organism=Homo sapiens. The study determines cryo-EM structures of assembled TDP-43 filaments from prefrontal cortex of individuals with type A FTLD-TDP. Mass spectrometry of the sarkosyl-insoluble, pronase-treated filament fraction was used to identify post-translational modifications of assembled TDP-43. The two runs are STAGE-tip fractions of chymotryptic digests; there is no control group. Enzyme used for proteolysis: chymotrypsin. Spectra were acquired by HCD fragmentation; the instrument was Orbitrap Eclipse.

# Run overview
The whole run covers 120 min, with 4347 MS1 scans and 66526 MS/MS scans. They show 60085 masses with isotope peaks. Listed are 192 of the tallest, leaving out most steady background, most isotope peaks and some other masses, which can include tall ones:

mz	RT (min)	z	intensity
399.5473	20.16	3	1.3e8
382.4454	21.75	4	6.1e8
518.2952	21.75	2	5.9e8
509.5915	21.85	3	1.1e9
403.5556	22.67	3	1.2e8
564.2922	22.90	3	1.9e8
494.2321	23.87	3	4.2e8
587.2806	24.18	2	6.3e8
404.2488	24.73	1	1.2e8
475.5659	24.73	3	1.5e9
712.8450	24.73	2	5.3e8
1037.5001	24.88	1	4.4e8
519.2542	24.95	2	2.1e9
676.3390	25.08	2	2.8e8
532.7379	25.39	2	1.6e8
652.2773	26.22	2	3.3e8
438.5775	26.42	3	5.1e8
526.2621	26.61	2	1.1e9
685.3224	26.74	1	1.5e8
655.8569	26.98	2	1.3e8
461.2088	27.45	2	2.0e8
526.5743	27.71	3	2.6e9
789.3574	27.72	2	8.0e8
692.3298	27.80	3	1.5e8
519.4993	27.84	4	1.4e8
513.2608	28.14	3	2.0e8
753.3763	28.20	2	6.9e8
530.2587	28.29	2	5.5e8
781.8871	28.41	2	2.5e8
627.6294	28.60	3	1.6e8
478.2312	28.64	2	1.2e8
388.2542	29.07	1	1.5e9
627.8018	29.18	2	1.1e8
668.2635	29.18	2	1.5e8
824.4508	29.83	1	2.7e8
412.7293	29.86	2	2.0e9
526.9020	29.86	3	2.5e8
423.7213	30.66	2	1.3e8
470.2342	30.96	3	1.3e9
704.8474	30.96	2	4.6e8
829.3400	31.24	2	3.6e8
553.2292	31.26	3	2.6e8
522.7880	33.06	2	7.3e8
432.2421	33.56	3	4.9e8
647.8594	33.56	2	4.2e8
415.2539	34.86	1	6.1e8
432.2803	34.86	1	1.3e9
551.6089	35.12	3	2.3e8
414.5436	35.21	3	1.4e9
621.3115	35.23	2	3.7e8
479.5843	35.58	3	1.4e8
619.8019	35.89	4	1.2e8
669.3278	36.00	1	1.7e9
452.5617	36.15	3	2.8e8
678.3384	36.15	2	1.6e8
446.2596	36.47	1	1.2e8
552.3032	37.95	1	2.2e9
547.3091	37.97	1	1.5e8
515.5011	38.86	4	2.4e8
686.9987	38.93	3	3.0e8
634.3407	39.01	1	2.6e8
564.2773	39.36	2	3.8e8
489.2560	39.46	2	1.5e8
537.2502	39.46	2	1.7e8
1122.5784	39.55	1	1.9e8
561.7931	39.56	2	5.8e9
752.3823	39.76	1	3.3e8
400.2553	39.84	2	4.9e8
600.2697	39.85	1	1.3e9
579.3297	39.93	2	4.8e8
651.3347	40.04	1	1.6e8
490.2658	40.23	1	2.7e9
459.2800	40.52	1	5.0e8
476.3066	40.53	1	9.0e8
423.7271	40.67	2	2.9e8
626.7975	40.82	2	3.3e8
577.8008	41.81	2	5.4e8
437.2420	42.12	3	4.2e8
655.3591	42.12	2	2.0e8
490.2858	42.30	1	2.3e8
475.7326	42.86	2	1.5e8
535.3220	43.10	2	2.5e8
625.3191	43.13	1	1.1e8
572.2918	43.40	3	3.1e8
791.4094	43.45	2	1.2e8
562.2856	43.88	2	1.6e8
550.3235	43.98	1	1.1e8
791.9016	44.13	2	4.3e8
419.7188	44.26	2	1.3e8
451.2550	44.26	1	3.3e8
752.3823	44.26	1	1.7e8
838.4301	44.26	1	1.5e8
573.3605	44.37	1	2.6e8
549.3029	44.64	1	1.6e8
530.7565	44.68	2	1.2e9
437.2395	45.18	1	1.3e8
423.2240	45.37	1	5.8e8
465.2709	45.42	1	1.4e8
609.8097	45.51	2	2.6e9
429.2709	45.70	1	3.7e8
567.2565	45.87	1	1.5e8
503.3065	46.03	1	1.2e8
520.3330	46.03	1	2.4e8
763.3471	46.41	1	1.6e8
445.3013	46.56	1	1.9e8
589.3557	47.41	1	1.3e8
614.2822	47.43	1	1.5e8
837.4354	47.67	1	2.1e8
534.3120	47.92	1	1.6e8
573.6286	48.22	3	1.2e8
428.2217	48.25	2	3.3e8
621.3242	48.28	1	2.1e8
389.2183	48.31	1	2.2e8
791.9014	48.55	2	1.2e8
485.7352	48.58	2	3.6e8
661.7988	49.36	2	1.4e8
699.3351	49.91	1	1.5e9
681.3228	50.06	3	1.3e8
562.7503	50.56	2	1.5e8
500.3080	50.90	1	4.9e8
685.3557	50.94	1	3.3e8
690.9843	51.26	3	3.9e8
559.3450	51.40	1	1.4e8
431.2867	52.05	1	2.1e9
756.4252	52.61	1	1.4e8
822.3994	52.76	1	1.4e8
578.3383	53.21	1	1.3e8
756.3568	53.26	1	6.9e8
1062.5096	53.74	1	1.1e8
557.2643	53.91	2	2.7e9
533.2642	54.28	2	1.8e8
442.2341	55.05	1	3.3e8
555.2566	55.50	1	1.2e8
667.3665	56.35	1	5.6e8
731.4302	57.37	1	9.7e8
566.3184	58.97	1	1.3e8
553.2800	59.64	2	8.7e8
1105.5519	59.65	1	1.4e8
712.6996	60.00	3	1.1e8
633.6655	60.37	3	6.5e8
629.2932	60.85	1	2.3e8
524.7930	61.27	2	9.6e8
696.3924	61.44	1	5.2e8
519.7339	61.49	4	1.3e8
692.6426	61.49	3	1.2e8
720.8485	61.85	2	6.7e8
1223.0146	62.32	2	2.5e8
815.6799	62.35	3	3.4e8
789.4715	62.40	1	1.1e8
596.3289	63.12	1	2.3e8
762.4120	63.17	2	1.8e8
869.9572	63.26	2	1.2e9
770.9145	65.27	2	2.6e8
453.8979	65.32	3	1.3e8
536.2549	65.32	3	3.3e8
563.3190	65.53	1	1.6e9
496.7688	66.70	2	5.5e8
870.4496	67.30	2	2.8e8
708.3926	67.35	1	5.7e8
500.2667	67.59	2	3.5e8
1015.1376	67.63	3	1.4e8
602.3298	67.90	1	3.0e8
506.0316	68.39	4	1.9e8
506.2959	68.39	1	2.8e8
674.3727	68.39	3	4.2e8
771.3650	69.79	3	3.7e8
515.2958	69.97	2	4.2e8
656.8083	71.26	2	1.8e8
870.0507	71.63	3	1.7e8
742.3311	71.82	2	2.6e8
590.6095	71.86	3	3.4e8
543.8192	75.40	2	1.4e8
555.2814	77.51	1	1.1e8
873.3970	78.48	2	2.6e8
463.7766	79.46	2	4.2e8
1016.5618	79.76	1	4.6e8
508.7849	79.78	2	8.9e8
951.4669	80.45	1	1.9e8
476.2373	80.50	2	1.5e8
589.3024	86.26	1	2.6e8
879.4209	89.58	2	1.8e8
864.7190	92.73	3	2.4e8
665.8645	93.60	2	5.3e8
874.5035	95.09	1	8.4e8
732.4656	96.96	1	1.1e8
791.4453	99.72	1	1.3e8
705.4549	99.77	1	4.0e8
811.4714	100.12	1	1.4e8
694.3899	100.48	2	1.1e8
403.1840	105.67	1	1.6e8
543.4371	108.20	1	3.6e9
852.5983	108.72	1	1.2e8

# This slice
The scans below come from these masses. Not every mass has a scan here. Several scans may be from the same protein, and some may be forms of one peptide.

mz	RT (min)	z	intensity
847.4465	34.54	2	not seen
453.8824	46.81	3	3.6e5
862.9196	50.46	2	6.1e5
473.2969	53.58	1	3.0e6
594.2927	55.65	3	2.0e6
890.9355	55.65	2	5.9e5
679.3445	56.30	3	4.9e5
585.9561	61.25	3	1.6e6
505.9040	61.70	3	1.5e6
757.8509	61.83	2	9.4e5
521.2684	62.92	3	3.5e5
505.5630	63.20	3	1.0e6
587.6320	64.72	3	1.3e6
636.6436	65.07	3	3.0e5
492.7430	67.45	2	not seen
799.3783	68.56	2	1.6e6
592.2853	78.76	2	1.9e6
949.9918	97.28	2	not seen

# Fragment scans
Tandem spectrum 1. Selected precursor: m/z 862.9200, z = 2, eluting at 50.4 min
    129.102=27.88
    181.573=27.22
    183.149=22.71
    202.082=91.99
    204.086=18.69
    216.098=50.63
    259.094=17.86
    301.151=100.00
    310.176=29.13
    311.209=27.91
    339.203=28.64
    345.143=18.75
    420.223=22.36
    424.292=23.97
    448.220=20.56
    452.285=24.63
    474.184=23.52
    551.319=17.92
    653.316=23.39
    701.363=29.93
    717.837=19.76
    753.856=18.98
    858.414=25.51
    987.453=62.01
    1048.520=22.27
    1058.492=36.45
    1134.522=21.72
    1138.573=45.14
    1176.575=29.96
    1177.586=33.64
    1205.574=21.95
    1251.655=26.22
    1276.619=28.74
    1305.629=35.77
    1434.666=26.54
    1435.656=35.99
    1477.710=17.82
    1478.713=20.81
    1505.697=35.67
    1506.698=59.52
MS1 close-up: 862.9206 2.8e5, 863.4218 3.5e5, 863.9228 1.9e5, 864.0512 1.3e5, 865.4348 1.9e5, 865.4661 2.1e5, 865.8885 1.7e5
Labelled peaks: b2 = 216.098, y2 = 310.176, b3 = 345.143, y3-H2O = 420.223, b4 = 474.184, y4 = 551.319, y10 = 1138.573, y11 = 1251.655
Matches:
#1 SQEELSGNSELIQKY | 0.90
From: Protein NDRG2 (NDRG2, Q9UN36)

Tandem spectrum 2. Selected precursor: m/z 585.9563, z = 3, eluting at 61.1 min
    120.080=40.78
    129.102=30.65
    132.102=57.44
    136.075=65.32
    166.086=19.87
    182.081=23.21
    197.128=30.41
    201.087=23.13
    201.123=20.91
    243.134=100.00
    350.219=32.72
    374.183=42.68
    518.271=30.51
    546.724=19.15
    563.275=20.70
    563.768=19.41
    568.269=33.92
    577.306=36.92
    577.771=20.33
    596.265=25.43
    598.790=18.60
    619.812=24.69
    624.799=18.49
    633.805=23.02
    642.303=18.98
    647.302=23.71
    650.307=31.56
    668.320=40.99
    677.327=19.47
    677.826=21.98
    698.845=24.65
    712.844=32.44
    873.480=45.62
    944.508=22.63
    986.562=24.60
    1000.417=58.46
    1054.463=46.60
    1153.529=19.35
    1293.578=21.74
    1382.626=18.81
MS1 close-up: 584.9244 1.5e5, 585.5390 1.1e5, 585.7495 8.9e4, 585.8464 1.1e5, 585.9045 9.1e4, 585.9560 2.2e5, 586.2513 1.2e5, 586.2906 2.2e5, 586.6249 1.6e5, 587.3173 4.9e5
Labelled peaks: b2-NH3^2+ = 120.080, y1 = 132.102, immonium Y = 136.075, y2-H2O = 243.134, b4 = 518.271, b10-H2O^2+ = 568.269, b11-H2O^2+ = 624.799, b11^2+ = 633.805, b12-H2O^2+ = 668.320, b12^2+ = 677.327, b12^2+ isotope = 677.826, b13^2+ = 712.844, b10 = 1153.529
Matches:
#1 RVFDKDGN[Deamidated]GYISAAEL | 0.85
From: Calmodulin-1 (CALM1, P0DP23)

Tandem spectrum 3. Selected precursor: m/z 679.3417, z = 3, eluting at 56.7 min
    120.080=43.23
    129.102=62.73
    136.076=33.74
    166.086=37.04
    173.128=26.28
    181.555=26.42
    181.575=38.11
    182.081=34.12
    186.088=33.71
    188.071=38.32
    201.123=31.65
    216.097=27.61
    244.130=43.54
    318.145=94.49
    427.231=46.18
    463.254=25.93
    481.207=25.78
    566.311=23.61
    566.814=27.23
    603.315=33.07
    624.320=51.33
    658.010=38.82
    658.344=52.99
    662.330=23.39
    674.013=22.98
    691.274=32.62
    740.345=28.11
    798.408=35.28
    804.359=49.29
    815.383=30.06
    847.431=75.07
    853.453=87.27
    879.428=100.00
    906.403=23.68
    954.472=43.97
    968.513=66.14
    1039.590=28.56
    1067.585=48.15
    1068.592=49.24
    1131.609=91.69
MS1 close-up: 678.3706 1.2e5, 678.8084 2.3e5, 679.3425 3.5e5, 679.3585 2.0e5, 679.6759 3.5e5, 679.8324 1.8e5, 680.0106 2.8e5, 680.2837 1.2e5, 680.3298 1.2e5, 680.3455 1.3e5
Labelled peaks: immonium F = 120.080, y1 = 166.086, y9^2+ = 566.311, y9^2+ isotope = 566.814, precursor-CH4SO^3+ = 658.010, precursor-CH4SO^3+ isotope = 658.344, b6 = 691.274, b7 = 804.359, b14^2+ = 815.383, b15^2+ = 879.428, y16^2+ = 954.472, y9 = 1131.609
Matches:
#1 KM[Oxidation]NEDGLTPEQRVDKIF | 0.90
From: Visinin-like protein 1 (VSNL1, P62760)

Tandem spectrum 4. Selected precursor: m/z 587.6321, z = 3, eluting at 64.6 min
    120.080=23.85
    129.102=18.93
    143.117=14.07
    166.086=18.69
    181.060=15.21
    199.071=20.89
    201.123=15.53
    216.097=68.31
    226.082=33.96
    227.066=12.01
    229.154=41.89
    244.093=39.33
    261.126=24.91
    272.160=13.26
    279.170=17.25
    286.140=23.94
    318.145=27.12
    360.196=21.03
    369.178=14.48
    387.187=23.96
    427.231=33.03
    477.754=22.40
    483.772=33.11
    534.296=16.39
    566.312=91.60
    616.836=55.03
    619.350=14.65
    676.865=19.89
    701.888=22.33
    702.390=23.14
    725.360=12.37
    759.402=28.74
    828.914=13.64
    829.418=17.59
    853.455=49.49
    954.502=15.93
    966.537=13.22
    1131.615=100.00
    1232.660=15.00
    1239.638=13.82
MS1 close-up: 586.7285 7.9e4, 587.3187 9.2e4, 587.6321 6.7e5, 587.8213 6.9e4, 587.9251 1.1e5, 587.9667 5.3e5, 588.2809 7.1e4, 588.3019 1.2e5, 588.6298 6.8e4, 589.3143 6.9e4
Compared with scan 3, the neutral mass is about 275.13 Da lighter. Shared peaks include that scan's y1, y9 and y9^2+.
Labelled peaks: immonium F = 120.080, y1 = 166.086, a2 = 216.097, b2-H2O = 226.082, b2-NH3 = 227.066, b2 = 244.093, internal GLT = 272.160, y2 = 279.170, internal DGL = 286.140, internal DGLT = 387.187, y9^2+ = 566.312, y10^2+ = 616.836, y12^2+ = 701.888, y12^2+ isotope = 702.390, internal PEQRVD = 725.360, y13^2+ = 759.402, y9 = 1131.615, y10 = 1232.660
Matches:
#1 NEDGLTPEQRVDKIF | 0.90
From: Visinin-like protein 1 (VSNL1, P62760)

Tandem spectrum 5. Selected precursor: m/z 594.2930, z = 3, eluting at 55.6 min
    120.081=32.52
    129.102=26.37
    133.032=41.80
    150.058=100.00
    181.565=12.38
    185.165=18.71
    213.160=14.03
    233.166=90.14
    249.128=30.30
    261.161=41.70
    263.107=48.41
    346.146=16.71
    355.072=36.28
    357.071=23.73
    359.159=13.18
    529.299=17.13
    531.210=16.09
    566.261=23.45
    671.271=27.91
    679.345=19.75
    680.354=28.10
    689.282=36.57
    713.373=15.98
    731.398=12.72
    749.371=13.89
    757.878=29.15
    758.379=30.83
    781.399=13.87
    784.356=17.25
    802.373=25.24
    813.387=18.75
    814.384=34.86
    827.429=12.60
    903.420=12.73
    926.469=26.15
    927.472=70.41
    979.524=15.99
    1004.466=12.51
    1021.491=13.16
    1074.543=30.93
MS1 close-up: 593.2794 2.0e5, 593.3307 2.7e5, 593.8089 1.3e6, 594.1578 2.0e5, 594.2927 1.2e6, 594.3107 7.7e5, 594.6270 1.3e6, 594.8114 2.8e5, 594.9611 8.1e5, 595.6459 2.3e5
Labelled peaks: y1 = 150.058, y2 = 249.128, b3 = 359.159, b5 = 531.210, b7-H2O = 671.271, b7 = 689.282, b15-H2O^2+ = 757.878, b15-NH3^2+ = 758.379, b8-H2O = 784.356, b8 = 802.373, b9 = 903.420, y9 = 979.524, b10 = 1004.466
Matches:
#1 DKDGDGTITTKELGTVM | 0.99
From: Calmodulin-1 (CALM1, P0DP23)

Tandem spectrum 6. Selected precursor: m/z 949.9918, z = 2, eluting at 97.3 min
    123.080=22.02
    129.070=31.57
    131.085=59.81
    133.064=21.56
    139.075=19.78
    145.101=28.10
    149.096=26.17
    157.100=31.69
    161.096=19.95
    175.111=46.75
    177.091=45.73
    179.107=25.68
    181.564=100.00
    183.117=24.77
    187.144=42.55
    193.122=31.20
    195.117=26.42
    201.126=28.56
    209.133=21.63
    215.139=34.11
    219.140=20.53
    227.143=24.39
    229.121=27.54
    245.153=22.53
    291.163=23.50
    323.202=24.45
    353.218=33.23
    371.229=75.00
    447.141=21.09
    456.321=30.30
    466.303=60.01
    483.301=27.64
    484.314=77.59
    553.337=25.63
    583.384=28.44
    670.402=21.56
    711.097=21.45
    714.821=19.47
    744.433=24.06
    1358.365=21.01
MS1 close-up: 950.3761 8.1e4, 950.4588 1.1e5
Labelled peaks: none
Matches: none found

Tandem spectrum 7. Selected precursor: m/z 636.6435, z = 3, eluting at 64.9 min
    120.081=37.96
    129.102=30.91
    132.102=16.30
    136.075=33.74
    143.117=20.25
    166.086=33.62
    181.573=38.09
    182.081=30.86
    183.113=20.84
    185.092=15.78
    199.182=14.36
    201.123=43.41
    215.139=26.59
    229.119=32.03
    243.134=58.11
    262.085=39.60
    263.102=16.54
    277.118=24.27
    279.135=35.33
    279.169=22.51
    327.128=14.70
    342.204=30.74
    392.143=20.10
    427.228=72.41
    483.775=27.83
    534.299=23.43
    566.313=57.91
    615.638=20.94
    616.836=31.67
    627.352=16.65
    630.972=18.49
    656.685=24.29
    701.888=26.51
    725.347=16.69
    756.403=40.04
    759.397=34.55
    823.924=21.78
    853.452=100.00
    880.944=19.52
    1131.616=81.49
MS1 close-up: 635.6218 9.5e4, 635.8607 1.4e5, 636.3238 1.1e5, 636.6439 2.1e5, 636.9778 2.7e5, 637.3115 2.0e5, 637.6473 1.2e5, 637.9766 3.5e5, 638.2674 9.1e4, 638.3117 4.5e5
Against scan 3, the neutral mass is about 128.09 Da lighter. Shared peaks include scan 3's y1, y9 and y9^2+.
Labelled peaks: immonium F = 120.081, y1 = 166.086, b2 = 262.085, y2 = 279.169, b3-CH4SO = 327.128, y9^2+ = 566.313, y10^2+ = 616.836, precursor-NH3^3+ = 630.972, y12^2+ = 701.888, y13^2+ = 759.397, y14^2+ = 823.924, y15^2+ = 880.944, y9 = 1131.616
Matches:
#1 M[Oxidation]NEDGLTPEQRVDKIF | 0.99
From: Visinin-like protein 1 (VSNL1, P62760)

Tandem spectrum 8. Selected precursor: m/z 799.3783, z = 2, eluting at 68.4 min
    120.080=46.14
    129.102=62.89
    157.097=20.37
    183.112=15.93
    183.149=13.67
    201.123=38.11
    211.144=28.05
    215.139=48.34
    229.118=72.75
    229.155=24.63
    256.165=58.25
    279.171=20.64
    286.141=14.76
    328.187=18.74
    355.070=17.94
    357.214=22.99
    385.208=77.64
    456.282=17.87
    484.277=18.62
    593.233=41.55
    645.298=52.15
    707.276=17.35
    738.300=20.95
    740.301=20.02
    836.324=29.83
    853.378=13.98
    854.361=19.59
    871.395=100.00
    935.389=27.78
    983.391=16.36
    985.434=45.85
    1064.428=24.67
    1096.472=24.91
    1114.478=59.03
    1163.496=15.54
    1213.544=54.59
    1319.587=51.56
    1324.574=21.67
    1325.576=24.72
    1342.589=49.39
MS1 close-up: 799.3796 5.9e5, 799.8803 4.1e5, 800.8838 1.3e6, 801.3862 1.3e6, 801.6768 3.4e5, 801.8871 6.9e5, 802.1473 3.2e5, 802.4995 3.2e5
Labelled peaks: immonium F = 120.080, a2 = 129.102, b2 = 157.097, internal VE-CO = 201.123, internal VE = 229.118, b3 = 256.165, y2 = 279.171, internal VVE = 328.187, a4 = 357.214, b4 = 385.208, a5 = 456.282, b5 = 484.277, internal PEHND = 593.233, y5 = 645.298, internal PEHNDF = 740.301, y7-H2O = 853.378, y7-NH3 = 854.361, y7 = 871.395, y8 = 985.434, y9-H2O = 1096.472, y9 = 1114.478, y10 = 1213.544, b12 = 1319.587, y11-H2O = 1324.574, y11-H2O isotope = 1325.576, y11 = 1342.589
Matches:
#1 GVVEVENPEHNDFL | 0.99
From: Septin-2 (SEPTIN2, Q15019)

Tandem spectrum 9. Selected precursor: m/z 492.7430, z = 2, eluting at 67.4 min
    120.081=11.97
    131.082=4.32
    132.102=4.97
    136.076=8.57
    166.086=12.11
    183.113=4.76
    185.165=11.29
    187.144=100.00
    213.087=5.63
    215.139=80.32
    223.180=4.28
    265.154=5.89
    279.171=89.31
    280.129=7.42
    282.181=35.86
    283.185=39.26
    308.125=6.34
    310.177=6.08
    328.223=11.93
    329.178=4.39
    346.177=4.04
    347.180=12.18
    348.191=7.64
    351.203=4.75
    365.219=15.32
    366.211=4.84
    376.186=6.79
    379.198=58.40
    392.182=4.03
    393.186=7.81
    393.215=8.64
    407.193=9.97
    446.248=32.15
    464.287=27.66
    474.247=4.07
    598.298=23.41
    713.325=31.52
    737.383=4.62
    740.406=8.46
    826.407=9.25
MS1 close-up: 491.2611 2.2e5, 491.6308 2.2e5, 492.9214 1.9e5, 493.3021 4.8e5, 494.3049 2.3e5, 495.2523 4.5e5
Labelled peaks: immonium F = 120.081, a2 = 131.082, y1 = 166.086, y4 = 598.298, y5 = 713.325, y6 = 826.407
Matches:
#1 GTIDFREF | 0.90
From: Visinin-like protein 1 (VSNL1, P62760) (or a close relative)

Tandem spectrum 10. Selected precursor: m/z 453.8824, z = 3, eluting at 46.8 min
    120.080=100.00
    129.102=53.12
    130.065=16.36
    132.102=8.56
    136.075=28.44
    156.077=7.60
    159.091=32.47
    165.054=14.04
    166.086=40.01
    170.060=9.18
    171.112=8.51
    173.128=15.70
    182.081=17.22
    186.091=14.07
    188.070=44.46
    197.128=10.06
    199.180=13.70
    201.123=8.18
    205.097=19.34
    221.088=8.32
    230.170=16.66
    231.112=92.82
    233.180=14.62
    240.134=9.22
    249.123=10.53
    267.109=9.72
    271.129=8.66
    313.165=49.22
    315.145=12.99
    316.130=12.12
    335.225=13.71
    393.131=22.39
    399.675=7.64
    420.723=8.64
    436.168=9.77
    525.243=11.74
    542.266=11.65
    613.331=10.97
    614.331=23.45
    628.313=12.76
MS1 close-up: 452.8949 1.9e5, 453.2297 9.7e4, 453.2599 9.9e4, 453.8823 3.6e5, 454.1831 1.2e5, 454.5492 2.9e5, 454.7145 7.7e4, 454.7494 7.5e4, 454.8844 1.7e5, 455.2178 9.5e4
Labelled peaks: immonium F = 120.080, immonium W = 159.091, y1 = 205.097, a2 = 249.123, y2-H2O = 315.145, y2-NH3 = 316.130, y6^2+ = 420.723, y8^2+ = 542.266
Matches:
#1 EFNEHELKQW | 0.90
From: Visinin-like protein 1 (VSNL1, P62760)

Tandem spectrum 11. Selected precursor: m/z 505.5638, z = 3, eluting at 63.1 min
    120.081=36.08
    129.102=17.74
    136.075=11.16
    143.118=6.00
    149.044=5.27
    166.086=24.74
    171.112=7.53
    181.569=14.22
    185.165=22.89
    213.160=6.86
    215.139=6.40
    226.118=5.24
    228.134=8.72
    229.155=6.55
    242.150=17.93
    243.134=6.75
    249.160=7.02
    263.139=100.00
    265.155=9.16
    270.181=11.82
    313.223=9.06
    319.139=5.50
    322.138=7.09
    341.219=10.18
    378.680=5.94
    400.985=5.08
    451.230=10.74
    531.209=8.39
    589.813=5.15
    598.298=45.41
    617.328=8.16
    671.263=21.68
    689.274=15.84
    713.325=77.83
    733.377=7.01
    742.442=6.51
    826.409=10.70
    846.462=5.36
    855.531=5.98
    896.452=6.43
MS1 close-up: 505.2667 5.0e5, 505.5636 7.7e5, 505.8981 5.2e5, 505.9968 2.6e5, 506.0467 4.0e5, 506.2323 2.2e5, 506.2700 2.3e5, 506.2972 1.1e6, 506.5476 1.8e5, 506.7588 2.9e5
Relative to scan 9, this peptide measures about 530.20 Da heavier. Recurring here: that scan's y1, y4, y5 and y6.
Labelled peaks: immonium F = 120.081, y1 = 166.086, internal TI = 215.139, y3^2+ = 226.118, y3 = 451.230, b5 = 531.209, y4 = 598.298, b7-H2O = 671.263, b7 = 689.274, y5 = 713.325, y6 = 826.409
Matches:
#1 DKN[Deamidated]GDGTIDFREF | 0.90
From: Visinin-like protein 1 (VSNL1, P62760) (or a close relative)

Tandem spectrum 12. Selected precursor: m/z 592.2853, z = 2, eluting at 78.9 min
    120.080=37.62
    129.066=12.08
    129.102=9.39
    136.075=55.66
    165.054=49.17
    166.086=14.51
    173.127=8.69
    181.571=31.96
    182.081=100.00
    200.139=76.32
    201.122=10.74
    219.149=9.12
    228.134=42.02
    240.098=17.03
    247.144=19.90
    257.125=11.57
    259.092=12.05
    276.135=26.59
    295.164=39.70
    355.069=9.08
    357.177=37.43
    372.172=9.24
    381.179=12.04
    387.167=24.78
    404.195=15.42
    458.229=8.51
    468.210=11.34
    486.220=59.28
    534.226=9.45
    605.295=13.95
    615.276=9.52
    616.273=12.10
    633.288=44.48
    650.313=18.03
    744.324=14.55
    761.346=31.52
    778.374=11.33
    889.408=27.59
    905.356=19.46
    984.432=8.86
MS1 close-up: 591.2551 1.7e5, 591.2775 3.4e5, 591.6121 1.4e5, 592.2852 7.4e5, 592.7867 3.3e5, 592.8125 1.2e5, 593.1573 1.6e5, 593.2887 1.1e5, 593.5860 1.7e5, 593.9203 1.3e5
Labelled peaks: immonium F = 120.080, immonium Y = 136.075, y1 = 182.081, a2 = 200.139, b2 = 228.134, internal QQ = 257.125, internal EE = 259.092, internal FQ = 276.135, y2 = 295.164, b3 = 357.177, internal FQQ = 404.195, b4-H2O = 468.210, b4 = 486.220, a5 = 605.295, b5-H2O = 615.276, b5 = 633.288, b6-NH3 = 744.324, b6 = 761.346, b7 = 889.408
Matches:
#1 NLEEFQQLY | 0.99
From: Visinin-like protein 1 (VSNL1, P62760) (or a close relative)

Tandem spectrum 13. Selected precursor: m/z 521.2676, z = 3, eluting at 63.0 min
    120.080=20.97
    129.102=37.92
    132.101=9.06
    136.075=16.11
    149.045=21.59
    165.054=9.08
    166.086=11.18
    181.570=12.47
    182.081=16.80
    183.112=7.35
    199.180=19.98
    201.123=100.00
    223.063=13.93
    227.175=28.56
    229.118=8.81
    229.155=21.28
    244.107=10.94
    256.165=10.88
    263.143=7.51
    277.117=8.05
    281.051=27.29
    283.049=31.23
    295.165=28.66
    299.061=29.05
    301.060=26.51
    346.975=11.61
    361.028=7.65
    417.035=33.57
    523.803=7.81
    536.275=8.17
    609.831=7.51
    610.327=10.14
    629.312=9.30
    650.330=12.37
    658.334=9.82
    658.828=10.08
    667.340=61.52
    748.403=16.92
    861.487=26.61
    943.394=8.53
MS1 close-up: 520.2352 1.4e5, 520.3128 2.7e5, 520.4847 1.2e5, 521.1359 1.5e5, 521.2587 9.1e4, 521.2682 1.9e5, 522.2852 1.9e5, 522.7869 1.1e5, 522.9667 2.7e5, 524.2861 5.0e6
Labelled peaks: y1 = 132.101, a2 = 201.123, b2 = 229.118, y2 = 263.143, y9^2+ = 523.803, b10^2+ = 536.275, y11^2+ = 609.831, b12^2+ = 650.330, y12-H2O^2+ = 658.334, y12-NH3^2+ = 658.828, y12^2+ = 667.340, y6 = 748.403, y7 = 861.487
Matches:
#1 DLDGDGKITRVEML | 0.99
From: Visinin-like protein 1 (VSNL1, P62760)

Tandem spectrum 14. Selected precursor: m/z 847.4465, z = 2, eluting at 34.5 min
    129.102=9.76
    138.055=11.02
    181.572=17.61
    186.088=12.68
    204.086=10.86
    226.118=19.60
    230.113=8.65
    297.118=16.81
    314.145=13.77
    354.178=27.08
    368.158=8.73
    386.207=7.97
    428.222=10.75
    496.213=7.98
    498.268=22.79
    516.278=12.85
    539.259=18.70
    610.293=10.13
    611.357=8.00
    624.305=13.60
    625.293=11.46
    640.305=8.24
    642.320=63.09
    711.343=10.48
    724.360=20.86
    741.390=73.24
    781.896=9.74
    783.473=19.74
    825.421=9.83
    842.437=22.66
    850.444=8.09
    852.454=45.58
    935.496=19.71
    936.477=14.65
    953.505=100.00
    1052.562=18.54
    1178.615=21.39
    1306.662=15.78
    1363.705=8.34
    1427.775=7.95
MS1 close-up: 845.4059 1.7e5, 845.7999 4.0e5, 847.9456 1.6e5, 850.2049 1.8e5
Labelled peaks: internal QG = 186.088, internal PQ = 226.118, internal QGQ = 314.145, internal PQQ = 354.178, b3 = 386.207, y5 = 516.278, internal PQQGQ = 539.259, internal PQQGQA = 610.293, b6-H2O = 624.305, b6-NH3 = 625.293, b6 = 642.320, y7-NH3 = 724.360, y7 = 741.390, b15^2+ = 781.896, y8-NH3 = 825.421, y8 = 842.437, b8 = 852.454, b9-H2O = 935.496, b9-NH3 = 936.477, b9 = 953.505, y10 = 1052.562, b11 = 1178.615, b12 = 1306.662, b13 = 1363.705
Matches:
#1 KEQGQAPITPQQGQAL | 0.99
From: Rho-related GTP-binding protein RhoG (RHOG, P84095)

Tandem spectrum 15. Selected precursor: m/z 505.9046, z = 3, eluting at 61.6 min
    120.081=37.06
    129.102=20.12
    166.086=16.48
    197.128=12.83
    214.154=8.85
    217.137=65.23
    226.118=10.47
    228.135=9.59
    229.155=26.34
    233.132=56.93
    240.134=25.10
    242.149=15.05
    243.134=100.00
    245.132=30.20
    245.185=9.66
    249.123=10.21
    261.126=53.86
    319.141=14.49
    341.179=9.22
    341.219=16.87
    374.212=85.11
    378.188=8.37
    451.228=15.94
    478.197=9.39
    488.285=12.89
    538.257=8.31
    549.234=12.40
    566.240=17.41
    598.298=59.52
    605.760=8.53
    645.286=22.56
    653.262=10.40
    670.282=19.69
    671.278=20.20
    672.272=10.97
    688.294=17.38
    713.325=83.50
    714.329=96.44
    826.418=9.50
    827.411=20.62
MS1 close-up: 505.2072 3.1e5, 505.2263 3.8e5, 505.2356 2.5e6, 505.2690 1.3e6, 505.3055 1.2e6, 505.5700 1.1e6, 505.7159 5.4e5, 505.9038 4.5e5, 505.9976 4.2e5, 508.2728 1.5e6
Labelled peaks: immonium F = 120.081, y1 = 166.086, y3^2+ = 226.118, y3 = 451.228, y4 = 598.298, b7-H2O = 670.282, b7 = 688.294, y5 = 713.325, y5 isotope = 714.329
Matches:
#1 DKNGDGTIDFREF via the M+2 peak | 0.90
From: Visinin-like protein 1 (VSNL1, P62760) (or a close relative)

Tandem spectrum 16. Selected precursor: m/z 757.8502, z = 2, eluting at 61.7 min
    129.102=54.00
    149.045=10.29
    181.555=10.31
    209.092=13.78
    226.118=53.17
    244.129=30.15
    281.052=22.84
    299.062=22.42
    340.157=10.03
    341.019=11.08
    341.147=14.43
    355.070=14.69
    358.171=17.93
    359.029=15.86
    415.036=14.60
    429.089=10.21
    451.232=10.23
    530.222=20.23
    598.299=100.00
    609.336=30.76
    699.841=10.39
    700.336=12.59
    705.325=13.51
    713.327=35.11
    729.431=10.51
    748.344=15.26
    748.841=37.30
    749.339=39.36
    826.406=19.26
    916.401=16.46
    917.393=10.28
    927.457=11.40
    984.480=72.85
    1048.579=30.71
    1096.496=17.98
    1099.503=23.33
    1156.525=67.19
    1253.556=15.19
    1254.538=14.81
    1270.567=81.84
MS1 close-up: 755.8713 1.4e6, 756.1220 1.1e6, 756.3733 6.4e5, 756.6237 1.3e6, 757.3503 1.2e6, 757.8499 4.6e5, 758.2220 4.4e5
Labelled peaks: b2-H2O = 226.118, b2 = 244.129, b3-H2O = 340.157, b3-NH3 = 341.147, b3 = 358.171, y3 = 451.232, b5 = 530.222, y4 = 598.299, y12^2+ = 699.841, y12^2+ isotope = 700.336, y5 = 713.327, precursor-H2O^2+ = 748.344, precursor-NH3^2+ = 748.841, precursor-NH3^2+ isotope = 749.339, y6 = 826.406, b9 = 916.401, y7 = 927.457, y8 = 984.480, y9 = 1099.503, y10 = 1156.525, y11-NH3 = 1253.556, y11 = 1270.567
Matches:
#1 DKNGDGTIDFREF via the M+1 peak | 0.99
From: Visinin-like protein 1 (VSNL1, P62760) (or a close relative)

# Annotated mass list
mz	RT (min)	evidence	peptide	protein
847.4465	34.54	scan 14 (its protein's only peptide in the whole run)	KEQGQAPITPQQGQAL	RHOG (rests on one peptide)
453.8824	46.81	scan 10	EFNEHELKQW	VSNL1
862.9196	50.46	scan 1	SQEELSGNSELIQKY	NDRG2
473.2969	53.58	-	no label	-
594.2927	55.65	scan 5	DKDGDGTITTKELGTVM	CALM1
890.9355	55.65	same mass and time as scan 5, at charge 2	DKDGDGTITTKELGTVM	CALM1
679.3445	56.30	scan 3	KM[Oxidation]NEDGLTPEQRVDKIF	VSNL1
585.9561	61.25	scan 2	RVFDKDGN[Deamidated]GYISAAEL	CALM1
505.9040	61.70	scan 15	DKNGDGTIDFREF via the M+2 peak	VSNL1 (or a close relative)
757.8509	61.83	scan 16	DKNGDGTIDFREF via the M+1 peak	VSNL1 (or a close relative)
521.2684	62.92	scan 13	DLDGDGKITRVEML	VSNL1
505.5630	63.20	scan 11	DKN[Deamidated]GDGTIDFREF	VSNL1 (or a close relative)
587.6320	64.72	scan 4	NEDGLTPEQRVDKIF	VSNL1
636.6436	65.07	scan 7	M[Oxidation]NEDGLTPEQRVDKIF	VSNL1
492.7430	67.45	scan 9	GTIDFREF	VSNL1 (or a close relative)
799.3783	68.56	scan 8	GVVEVENPEHNDFL	SEPTIN2
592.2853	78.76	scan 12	NLEEFQQLY	VSNL1 (or a close relative)
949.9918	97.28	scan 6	no label	-

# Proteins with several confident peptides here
- Scans 2 and 5: 2 peptides of Calmodulin-1 (CALM1, P0DP23). These scans cover residues 21-37 and 91-106 of its 149 residues.
- Scans 3, 4, 7, 9, 10, 11, 12, 13, 15 and 16: 8 peptides of Visinin-like protein 1 (VSNL1, P62760). These scans cover residues 21-30, 44-52, 73-85, 109-122 and 139-155 of its 191 residues. 3 of the peptides could also come from a close relative.